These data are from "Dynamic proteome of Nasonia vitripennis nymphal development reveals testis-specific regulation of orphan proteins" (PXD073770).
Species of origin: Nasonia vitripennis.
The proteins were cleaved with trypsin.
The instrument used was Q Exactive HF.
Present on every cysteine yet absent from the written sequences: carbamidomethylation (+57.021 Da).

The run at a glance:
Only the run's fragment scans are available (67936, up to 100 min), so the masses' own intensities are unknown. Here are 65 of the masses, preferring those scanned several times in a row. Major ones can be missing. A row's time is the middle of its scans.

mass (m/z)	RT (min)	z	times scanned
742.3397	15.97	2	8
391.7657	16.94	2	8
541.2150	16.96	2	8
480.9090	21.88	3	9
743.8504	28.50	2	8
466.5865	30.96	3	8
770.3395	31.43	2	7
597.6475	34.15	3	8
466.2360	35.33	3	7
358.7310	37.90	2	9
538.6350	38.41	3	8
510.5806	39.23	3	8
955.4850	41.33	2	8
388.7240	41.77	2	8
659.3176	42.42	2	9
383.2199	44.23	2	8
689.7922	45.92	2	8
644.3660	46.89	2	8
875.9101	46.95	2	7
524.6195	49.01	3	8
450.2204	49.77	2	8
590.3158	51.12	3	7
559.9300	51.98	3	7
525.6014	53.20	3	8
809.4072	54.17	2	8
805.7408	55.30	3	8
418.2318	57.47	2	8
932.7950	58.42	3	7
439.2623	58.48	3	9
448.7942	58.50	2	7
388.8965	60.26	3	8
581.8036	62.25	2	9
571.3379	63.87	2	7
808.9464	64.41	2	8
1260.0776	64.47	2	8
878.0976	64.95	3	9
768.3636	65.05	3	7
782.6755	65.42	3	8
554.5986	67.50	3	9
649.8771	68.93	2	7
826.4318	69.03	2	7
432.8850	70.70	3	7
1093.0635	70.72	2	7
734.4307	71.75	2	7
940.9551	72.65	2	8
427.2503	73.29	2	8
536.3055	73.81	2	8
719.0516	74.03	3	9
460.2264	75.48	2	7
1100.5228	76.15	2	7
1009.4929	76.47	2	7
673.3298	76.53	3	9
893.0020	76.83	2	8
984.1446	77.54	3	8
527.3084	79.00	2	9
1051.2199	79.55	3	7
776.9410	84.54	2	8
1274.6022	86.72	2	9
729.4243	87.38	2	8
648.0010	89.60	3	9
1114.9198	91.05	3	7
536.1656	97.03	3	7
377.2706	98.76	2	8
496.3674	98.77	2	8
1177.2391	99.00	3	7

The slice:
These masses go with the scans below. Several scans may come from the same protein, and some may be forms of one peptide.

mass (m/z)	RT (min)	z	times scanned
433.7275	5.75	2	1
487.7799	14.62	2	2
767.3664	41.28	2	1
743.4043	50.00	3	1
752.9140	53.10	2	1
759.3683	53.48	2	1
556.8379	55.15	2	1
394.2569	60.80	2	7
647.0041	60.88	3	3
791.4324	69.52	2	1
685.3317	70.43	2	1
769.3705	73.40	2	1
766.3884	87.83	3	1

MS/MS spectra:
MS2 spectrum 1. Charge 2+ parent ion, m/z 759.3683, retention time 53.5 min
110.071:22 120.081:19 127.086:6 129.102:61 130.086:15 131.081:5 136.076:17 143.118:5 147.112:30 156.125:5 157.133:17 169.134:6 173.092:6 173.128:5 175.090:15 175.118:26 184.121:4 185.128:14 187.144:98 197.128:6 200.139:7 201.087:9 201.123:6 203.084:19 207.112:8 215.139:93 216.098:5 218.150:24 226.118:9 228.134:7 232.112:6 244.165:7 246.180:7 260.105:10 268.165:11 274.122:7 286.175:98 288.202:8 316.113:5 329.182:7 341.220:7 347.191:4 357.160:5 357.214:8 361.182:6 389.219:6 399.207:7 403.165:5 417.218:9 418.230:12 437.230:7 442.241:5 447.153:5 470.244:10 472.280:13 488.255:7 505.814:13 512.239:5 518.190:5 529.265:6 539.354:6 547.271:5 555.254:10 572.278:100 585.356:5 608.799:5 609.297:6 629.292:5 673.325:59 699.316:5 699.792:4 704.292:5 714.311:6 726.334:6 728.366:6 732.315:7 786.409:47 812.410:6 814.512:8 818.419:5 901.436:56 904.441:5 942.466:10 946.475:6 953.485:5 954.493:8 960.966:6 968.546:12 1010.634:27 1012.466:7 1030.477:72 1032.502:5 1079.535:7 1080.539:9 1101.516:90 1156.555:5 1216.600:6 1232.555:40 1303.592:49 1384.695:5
Fragment annotation: y1+ +R at 175.118, y3+ +GE at 361.182, y5+ +PN at 572.278, y6+ +T at 673.325, y7+ +L at 786.409, y8+ +D at 901.436, y9+ +E at 1030.477, y10+ +A at 1101.516, y11+ +M at 1232.555, y12+ +A at 1303.592, b2+ +TL at 215.139, b3+ +A at 286.175, b4+ +M at 417.218, b5+ +A at 488.255, b7+ +ED at 732.315, y5-NH3+ at 555.254, y9-H2O+ at 1012.466, b2-H2O+ at 197.128, b3-H2O+ at 268.165, b4-H2O+ at 399.207, b5-H2O+ at 470.244, b7-H2O+ at 714.311, a2+ at 187.144, a4+ at 389.219, internal LA-CO at 157.133, internal AE-CO at 173.092, internal AM-CO at 175.090, internal LA at 185.128, internal AE at 201.087, internal AM at 203.084, internal AMA at 274.122, internal AED at 316.113, internal AMAE at 403.165, internal MAED at 447.153
Sequences that fit:
* TLAMAEDLTPNGER: very strong

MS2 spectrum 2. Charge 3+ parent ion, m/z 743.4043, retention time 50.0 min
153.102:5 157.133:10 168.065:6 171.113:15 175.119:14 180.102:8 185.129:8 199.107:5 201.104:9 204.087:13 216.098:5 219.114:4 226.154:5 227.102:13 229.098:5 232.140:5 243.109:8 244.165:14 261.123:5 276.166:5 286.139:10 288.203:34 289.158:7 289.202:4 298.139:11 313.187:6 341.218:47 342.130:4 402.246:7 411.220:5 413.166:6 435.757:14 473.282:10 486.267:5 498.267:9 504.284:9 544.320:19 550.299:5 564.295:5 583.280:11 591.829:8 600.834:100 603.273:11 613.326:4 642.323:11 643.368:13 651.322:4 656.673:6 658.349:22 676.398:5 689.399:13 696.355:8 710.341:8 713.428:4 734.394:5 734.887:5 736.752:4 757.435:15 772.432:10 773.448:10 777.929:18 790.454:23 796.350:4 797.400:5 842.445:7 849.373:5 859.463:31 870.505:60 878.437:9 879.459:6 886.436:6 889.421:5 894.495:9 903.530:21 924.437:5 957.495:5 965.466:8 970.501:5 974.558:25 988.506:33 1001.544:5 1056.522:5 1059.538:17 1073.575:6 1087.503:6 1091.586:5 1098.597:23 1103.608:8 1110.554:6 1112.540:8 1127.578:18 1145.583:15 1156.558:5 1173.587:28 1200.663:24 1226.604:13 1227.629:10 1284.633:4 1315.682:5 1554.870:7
Fragment annotation: y1+ +R at 175.119, y2+ +I at 288.203, y7+ at 773.448, y8+ +P at 870.505, y8++ at 435.757, y9+ +M at 1001.544, y10+ +P at 1098.597, y14++ at 734.394, b8+ at 886.436, b11+ +IGA at 1127.578, b11++ at 564.295, b11-NH3+ at 1110.554
Sequences that fit:
* ASKNDKNQIGAPMPGTVIDIR at M+3: strong

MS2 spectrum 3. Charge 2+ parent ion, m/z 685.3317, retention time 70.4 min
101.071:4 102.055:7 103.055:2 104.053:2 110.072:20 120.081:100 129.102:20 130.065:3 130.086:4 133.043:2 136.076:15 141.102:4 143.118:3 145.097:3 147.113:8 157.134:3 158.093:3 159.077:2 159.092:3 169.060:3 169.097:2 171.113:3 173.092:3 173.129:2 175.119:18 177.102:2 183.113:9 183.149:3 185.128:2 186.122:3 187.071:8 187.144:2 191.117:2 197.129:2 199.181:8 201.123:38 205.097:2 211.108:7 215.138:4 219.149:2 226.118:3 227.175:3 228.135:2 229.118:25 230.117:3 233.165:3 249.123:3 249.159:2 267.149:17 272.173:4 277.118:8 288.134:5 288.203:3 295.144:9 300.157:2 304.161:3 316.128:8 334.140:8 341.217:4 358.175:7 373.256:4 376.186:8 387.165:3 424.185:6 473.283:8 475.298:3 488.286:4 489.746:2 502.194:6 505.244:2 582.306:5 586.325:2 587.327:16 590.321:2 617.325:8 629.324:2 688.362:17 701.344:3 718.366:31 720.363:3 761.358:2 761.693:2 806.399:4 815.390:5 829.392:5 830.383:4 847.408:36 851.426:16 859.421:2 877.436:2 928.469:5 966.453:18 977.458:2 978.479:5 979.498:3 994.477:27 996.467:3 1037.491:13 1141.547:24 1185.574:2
Fragment annotation: y1+ +R at 175.119, y2+ +L at 288.203, y4+ +GQ at 473.283, y5+ +N at 587.327, y6+ +M at 718.366, y7+ +E at 847.408, y8+ +F at 994.477, y9+ +F at 1141.547, b2+ +EV at 229.118, b3+ +F at 376.186, y1-NH3+ at 158.093, y6-NH3+ at 701.344, y7-H2O+ at 829.392, y7-NH3+ at 830.383, y8-NH3+ at 977.458, b2-H2O+ at 211.108, b3-H2O+ at 358.175, b4-H2O+ at 505.244, a1+ at 102.055, a2+ at 201.123, internal FE-CO at 249.123, internal FF-CO at 267.149, internal FE at 277.118, internal FF at 295.144, internal FFE at 424.185, Q immonium at 101.071, M immonium at 104.053, F immonium at 120.081
Sequences that fit:
* EVFFEMNGQLR: very strong

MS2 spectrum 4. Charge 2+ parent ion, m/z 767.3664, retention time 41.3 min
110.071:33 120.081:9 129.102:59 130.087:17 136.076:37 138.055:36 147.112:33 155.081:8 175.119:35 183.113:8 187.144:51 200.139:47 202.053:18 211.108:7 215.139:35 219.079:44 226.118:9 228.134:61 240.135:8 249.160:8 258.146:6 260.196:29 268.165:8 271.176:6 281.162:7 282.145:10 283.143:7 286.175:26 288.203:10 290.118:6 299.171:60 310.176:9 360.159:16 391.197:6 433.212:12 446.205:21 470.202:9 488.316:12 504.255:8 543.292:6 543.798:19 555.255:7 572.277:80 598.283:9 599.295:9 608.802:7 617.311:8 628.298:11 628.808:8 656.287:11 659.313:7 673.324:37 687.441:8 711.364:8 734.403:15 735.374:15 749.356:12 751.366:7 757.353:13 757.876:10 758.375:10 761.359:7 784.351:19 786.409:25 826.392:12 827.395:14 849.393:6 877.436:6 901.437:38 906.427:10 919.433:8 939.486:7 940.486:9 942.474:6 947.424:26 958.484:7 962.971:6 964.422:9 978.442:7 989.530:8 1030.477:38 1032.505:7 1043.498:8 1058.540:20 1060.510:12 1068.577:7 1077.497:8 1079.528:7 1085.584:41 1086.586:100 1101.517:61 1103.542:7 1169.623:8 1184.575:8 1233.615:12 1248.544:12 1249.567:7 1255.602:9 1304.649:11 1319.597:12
Relative to scan 1, this peptide measures about 16.00 Da heavier. Recurring here: scan 1's b3+, y1+, y5+, y6+, y7+, y8+, y9+ and y10+. Moved by the same mass: that scan's b4+ to 433.212, y11+ to 1248.544, y12+ to 1319.597.
Fragment annotation: y1+ +R at 175.119, y5+ at 572.277, y6+ +T at 673.324, y7+ +L at 786.409, y8+ +D at 901.437, y9+ +E at 1030.477, y10+ +A at 1101.517, y11+ +M[+15.9949] at 1248.544, y12+ +A at 1319.597, b2+ +TL at 215.139, b3+ +A at 286.175, b4+ +M[+15.9949] at 433.212, y5-NH3+ at 555.255, b3-H2O+ at 268.165, a2+ at 187.144, internal AM[+15.9949]A at 290.118
Sequences that fit:
* TLAM[+15.9949]AEDLTPNGER: very strong
Probably mixed in: NLAM[+15.9949]PGEDAKLDLK (2+, m/z 765.90): y1+ at 147.112, b2+ at 228.134, y2+ at 260.196, b3+ at 299.171, b4+ at 446.205, y6+ at 687.441, y10+ at 1085.584

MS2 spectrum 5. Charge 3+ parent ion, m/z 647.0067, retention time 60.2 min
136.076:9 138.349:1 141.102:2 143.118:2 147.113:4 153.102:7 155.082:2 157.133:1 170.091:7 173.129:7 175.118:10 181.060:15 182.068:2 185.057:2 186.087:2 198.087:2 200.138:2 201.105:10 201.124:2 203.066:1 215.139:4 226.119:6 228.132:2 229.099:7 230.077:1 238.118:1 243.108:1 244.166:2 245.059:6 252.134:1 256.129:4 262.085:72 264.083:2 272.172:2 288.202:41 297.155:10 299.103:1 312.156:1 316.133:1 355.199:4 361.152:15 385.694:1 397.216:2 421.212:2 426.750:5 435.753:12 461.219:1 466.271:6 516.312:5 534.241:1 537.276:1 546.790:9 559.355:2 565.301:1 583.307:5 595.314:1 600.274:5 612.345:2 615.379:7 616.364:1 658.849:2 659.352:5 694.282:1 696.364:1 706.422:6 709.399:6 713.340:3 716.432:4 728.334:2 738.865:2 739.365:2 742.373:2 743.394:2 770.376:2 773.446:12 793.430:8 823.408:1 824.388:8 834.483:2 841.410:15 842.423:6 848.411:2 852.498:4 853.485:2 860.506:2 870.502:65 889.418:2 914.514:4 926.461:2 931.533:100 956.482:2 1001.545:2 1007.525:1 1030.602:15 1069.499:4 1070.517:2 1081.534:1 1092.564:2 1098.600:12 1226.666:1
Fragment annotation: y1+ +R at 175.118, y2+ +I at 288.202, y4+ +ID at 516.312, y5+ +V at 615.379, y6+ +T at 716.432, y7+ +G at 773.446, y8+ +P at 870.502, y8++ at 435.753, y9+ +M at 1001.545, y10+ +P at 1098.600, y12+ +GA at 1226.666, b2+ +ND at 230.077, b5+ +KNQ at 600.274, b7+ +IG at 770.376, b7++ at 385.694, b8+ +A at 841.410, b8++ at 421.212, b10+ +PM at 1069.499, y8-H2O+ at 852.498, y8-NH3+ at 853.485, y8-H2O++ at 426.750, b8-H2O+ at 823.408, b8-NH3+ at 824.388, b9-NH3++ at 461.219, internal GAP at 226.119, internal PGT-H2O at 238.118, internal PGT at 256.129, internal PGTV at 355.199, internal PGTVID at 583.307
Sequences that fit:
* NDKNQIGAPMPGTVIDIR: very strong
Probably mixed in: NM[+15.9949]VPQFATVIR (2+, m/z 646.34): b2+ at 262.085, b3+ at 361.152, y5+ at 559.355, y6+ at 706.422, y7+ at 834.483, y8+ at 931.533, y9+ at 1030.602

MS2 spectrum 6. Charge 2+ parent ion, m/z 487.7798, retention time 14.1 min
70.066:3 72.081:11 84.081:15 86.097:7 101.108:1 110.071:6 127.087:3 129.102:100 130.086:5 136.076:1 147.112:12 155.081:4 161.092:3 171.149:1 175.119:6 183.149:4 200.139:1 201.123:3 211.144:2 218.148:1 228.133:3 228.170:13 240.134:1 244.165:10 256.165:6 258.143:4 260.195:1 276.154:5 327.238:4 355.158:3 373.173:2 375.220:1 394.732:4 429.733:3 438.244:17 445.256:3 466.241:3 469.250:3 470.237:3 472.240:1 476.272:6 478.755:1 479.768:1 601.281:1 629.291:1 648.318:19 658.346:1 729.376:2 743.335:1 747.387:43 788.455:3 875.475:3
Fragment annotation: y1+ +K at 147.112, y2+ +E at 276.154, y3+ +V at 375.220, y4+ +T at 476.272, y6+ +GD at 648.318, y7+ +V at 747.387, y8+ +K at 875.475, y8++ at 438.244, b2+ +VK at 228.170, b3+ +V at 327.238, y1-H2O+ at 129.102, y1-NH3+ at 130.086, y2-H2O+ at 258.143, y7-H2O+ at 729.376, y8-NH3++ at 429.733, b2-NH3+ at 211.144, internal TV at 201.123, internal VGDT at 373.173, V immonium at 72.081, K-NH3 immonium at 84.081, K immonium at 101.108
Sequences that fit:
* VKVGDTVEK: very strong

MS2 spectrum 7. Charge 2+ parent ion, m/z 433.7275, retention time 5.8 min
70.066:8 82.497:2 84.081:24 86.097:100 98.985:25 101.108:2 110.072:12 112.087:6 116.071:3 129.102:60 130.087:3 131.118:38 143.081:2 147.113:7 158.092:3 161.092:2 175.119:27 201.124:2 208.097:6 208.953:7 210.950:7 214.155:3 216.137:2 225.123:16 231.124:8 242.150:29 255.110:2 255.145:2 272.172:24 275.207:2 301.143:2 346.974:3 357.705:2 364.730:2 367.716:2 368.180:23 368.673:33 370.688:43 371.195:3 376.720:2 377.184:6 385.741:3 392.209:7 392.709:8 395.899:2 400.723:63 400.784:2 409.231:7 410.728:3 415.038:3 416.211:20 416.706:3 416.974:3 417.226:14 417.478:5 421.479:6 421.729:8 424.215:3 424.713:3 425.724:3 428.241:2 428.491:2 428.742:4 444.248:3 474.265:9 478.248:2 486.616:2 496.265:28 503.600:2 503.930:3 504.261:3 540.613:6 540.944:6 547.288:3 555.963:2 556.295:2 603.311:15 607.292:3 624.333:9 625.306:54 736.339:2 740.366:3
Fragment annotation: y1+ +R at 175.119, y2+ +P at 272.172, y3+ +H at 409.231, y4+ +S at 496.265, y5+ +E at 625.306, y6++ +Q at 377.184, b2+ +LQ at 242.150, b3+ +E at 371.195, y1-NH3+ at 158.092, y2-NH3+ at 255.145, y3-NH3+ at 392.209, y4-H2O+ at 478.248, y5-H2O+ at 607.292, y6-NH3+ at 736.339, y6-H2O++ at 368.180, y6-NH3++ at 368.673, b2-NH3+ at 225.123, a2+ at 214.155, P immonium at 70.066, L/I immonium at 86.097, H immonium at 110.072, R-NH3 immonium at 112.087
Sequences that fit:
* LQESHPR: very strong

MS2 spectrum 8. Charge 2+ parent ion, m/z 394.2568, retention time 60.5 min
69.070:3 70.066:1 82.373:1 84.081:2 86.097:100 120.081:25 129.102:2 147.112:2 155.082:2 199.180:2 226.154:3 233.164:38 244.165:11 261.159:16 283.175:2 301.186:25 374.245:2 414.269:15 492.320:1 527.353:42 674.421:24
Fragment annotation: y1+ +K at 147.112, y2+ +P at 244.165, y3+ +G at 301.186, y4+ +I at 414.269, y5+ +L at 527.353, y6+ +F at 674.421, b2+ +IF at 261.159, b3+ +L at 374.245, y1-H2O+ at 129.102, y2-H2O+ at 226.154, y3-H2O+ at 283.175, a2+ at 233.164, internal GP at 155.082, P immonium at 70.066, K-NH3 immonium at 84.081, L/I immonium at 86.097, F immonium at 120.081
Sequences that fit:
* IFLIGPK: very strong

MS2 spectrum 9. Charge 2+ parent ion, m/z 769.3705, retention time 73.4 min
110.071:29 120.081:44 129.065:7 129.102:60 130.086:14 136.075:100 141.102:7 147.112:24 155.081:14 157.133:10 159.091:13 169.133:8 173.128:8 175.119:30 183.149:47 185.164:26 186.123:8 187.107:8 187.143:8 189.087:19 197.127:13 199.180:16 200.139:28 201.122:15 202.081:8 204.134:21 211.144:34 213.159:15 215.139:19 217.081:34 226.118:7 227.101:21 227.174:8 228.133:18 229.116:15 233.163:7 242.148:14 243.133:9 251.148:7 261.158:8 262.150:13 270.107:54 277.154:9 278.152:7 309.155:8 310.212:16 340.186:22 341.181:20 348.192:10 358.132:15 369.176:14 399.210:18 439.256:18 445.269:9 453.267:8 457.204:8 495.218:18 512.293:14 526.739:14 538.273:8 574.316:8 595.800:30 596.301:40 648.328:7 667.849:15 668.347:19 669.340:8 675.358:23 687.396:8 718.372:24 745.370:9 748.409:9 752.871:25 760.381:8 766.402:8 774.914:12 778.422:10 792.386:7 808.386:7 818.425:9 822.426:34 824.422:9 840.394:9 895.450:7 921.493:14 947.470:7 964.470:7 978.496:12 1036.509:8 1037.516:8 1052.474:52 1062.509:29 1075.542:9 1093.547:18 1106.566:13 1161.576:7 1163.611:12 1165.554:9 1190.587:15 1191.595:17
Fragment annotation: y1+ +K at 147.112, y2+ +G at 204.134, y4+ +QI at 445.269, y5+ +E at 574.316, y6+ +L at 687.396, y8+ +EM at 947.470, y9+ +D at 1062.509, y10+ +V at 1161.576, y1-H2O+ at 129.102, y1-NH3+ at 130.086, y2-H2O+ at 186.123, y2-NH3+ at 187.107, b4-H2O+ at 358.132, b5-H2O+ at 457.204
Sequences that fit:
* SSNSVDEMLEQIGK at M+1: strong

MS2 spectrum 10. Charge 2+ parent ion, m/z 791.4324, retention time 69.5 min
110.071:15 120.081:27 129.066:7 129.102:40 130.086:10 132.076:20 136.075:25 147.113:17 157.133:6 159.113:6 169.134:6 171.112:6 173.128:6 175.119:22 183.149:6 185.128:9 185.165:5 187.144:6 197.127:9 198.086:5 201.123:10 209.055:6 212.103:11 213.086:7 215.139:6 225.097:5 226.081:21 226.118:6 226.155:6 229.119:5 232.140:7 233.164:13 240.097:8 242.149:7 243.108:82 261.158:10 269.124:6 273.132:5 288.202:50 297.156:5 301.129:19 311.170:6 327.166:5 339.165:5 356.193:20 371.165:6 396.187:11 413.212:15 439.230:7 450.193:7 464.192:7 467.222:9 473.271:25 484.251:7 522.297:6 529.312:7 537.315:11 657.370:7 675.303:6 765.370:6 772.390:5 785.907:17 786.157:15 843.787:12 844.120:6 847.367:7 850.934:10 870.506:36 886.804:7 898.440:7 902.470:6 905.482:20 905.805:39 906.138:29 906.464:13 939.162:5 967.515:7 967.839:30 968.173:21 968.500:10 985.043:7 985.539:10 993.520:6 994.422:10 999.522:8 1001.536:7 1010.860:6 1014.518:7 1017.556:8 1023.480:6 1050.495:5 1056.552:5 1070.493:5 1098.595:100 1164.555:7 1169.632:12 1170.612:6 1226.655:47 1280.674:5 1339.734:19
Against scan 5, this peptide measures about 357.15 Da lighter. The peaks in common include that scan's y1+, y2+, y8+, y9+, y10+ and y12+. Shifted by that mass: scan 5's b8+ to 484.251 (b5+ here).
Fragment annotation: y1+ +R at 175.119, y2+ +I at 288.202, y8+ at 870.506, y9+ +M at 1001.536, y10+ +P at 1098.595, y11+ +A at 1169.632, y12+ +G at 1226.655, y13+ +I at 1339.734, b2+ +NQ at 243.108, b3+ +I at 356.193, b4+ +G at 413.212, b5+ +A at 484.251, b2-H2O+ at 225.097, b2-NH3+ at 226.081, b3-NH3+ at 339.165, b4-NH3+ at 396.187, b5-NH3+ at 467.222, internal GAP at 226.118, internal IGA at 242.149
Sequences that fit:
* NQIGAPMPGTVIDIR: strong

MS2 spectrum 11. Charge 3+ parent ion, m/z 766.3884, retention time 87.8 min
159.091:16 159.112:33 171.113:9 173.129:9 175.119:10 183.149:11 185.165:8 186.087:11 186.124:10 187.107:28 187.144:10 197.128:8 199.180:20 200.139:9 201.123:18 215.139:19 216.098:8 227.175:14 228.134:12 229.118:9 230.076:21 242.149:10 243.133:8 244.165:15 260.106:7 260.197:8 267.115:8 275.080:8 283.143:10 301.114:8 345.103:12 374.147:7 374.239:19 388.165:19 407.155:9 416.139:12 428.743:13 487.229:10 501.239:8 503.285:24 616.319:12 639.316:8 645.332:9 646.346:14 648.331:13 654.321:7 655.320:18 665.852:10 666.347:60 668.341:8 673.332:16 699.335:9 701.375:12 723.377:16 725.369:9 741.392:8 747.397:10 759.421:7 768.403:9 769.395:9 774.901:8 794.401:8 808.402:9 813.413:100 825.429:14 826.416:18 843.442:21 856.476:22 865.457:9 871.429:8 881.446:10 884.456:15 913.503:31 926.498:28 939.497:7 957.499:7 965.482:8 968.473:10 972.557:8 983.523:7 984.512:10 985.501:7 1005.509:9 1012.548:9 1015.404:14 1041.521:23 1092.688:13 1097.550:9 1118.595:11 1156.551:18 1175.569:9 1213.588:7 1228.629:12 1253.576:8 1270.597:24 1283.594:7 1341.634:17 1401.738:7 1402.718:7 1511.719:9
Fragment annotation: y2+ +LK at 260.197, y3+ +N at 374.239, y4+ +E at 503.285, y5+ +Y at 666.347, y6+ +F at 813.413, y7+ +I at 926.498, y8+ +D at 1041.521, y9+ +D at 1156.551, y10+ +N at 1270.597, y11+ +A at 1341.634, y13+ +GL at 1511.719, b2+ +SV at 187.107, b6+ at 673.332, b8+ +LG at 843.442, y5-H2O+ at 648.331, y10-NH3+ at 1253.576, b6-H2O+ at 655.320, b7-H2O+ at 768.403, b7-NH3+ at 769.395, b8-H2O+ at 825.429, b8-NH3+ at 826.416, b9-NH3+ at 939.497, a2+ at 159.112, internal GLA at 242.149, internal AND at 301.114, internal NDD at 345.103, internal VCN at 374.147, internal CNL at 388.165, internal YEN at 407.155, internal ANDD at 416.139
Sequences that fit:
* SVVCNLLGLANDDIFYENLK: very strong

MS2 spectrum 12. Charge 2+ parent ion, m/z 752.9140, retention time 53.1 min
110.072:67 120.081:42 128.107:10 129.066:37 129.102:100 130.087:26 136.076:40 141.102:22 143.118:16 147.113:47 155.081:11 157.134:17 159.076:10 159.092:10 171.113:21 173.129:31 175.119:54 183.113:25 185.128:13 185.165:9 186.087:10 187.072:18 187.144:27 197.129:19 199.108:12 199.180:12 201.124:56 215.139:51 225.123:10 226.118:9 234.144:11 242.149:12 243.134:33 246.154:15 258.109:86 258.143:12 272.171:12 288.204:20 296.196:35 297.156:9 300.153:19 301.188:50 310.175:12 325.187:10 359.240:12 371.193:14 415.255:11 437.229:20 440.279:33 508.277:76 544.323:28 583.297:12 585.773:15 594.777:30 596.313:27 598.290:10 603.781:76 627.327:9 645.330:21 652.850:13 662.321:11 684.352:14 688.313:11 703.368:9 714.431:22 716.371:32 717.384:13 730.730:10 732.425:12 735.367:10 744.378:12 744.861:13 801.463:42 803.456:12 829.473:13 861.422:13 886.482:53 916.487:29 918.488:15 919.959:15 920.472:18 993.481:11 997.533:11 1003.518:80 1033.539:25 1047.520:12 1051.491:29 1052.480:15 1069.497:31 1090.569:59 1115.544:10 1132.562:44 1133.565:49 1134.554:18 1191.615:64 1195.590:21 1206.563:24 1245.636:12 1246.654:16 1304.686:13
Fragment annotation: y1+ +K at 147.113, y2+ +Y at 310.175, y4+ +PT at 508.277, y5+ +H at 645.330, y6+ +A at 716.371, y7+ +I at 829.473, y8+ +G at 886.482, y9+ +F at 1033.539, y10+ +G at 1090.569, y11+ +T at 1191.615, y11++ at 596.313, y12+ +I at 1304.686, y12++ at 652.850, y13++ +T at 703.368, b2+ +VT at 201.124, b4+ +IT at 415.255, b10+ at 997.533, y1-H2O+ at 129.102, y1-NH3+ at 130.087, y5-H2O+ at 627.327, b2-H2O+ at 183.113, b3-H2O+ at 296.196, a2+ at 173.129, internal GIA at 242.149, H immonium at 110.072, F immonium at 120.081, Y immonium at 136.076
Sequences that fit:
* VTITGFGIAHPTYK: very strong

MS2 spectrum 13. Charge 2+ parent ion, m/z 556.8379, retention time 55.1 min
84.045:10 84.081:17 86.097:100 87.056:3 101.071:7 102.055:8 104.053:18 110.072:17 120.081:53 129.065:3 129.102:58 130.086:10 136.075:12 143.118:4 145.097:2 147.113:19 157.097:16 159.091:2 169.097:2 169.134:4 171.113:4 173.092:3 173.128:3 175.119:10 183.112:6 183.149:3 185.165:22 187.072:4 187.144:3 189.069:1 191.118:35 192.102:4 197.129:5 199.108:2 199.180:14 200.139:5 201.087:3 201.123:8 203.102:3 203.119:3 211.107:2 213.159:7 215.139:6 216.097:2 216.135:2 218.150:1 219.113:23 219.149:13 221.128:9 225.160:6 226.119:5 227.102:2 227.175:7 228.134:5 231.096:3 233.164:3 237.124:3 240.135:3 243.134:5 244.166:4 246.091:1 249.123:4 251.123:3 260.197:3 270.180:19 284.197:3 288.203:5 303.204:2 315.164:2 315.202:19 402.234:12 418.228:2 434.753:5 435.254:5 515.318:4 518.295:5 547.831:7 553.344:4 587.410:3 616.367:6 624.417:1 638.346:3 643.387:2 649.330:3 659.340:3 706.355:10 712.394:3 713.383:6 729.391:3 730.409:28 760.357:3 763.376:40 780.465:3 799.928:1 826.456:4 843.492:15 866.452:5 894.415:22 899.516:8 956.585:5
Fragment annotation: y1+ +K at 147.113, y2+ +A at 218.150, y3+ +P at 315.202, y4+ +S at 402.234, y5+ +L at 515.318, y6+ +T at 616.367, y7+ +N at 730.409, y8+ +L at 843.492, y9+ +L at 956.585, b2+ +GV at 157.097, b3+ +L at 270.180, y1-NH3+ at 130.086, y2-H2O+ at 200.139, y2-NH3+ at 201.123, y7-H2O+ at 712.394, y7-NH3+ at 713.383, b8-H2O+ at 780.465, a2+ at 129.102, precursor-H2O++ at 547.831, K-NH3 immonium at 84.081, L/I immonium at 86.097, N immonium at 87.056
Sequences that fit:
* GVLLNTLSPAK: very strong

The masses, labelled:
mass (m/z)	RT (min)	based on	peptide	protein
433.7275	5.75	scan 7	LQESHPR	Pyruvate carboxylase (A0A7M7TEM9)
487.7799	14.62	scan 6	VKVGDTVEK	Pyruvate carboxylase (A0A7M7TEM9)
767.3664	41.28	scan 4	TLAM[+15.9949]AEDLTPNGER	Pyruvate carboxylase (A0A7M7TEM9)
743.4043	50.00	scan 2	ASKNDKNQIGAPMPGTVIDIR at M+3	Pyruvate carboxylase (A0A7M7TEM9)
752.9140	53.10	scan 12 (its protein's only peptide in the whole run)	VTITGFGIAHPTYK	Protein msta (A0A7M7GC74) (rests on one peptide)
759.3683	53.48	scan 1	TLAMAEDLTPNGER	Pyruvate carboxylase (A0A7M7TEM9)
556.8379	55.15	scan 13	GVLLNTLSPAK	Alpha-aminoadipic semialdehyde synthase, mitochondrial (A0A515I574)
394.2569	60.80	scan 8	IFLIGPK	Pyruvate carboxylase (A0A7M7TEM9)
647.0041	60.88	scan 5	NDKNQIGAPMPGTVIDIR	Pyruvate carboxylase (A0A7M7TEM9)
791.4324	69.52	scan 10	NQIGAPMPGTVIDIR	Pyruvate carboxylase (A0A7M7TEM9)
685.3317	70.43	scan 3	EVFFEMNGQLR	Pyruvate carboxylase (A0A7M7TEM9)
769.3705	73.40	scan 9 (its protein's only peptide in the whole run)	SSNSVDEMLEQIGK at M+1	Protein msta (A0A7M7GC74) (rests on one peptide)
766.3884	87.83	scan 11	SVVCNLLGLANDDIFYENLK	Alpha-aminoadipic semialdehyde synthase, mitochondrial (A0A515I574)

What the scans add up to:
- Scans 1, 2, 3, 4, 5, 6, 7, 8 and 10: 8 peptides of Pyruvate carboxylase (100115516, A0A7M7TEM9). These scans cover residues 1012-1018, 1054-1060, 1079-1103 and 1122-1151 of its 1196 residues.
- Scans 9 and 12: 2 peptides of Protein msta (100117557, A0A7M7GC74). These scans cover residues 137-150 and 345-358 of its 519 residues.
- Scans 11 and 13: 2 peptides of Alpha-aminoadipic semialdehyde synthase, mitochondrial (A0A515I574). These scans cover residues 693-703 and 799-818 of its 962 residues.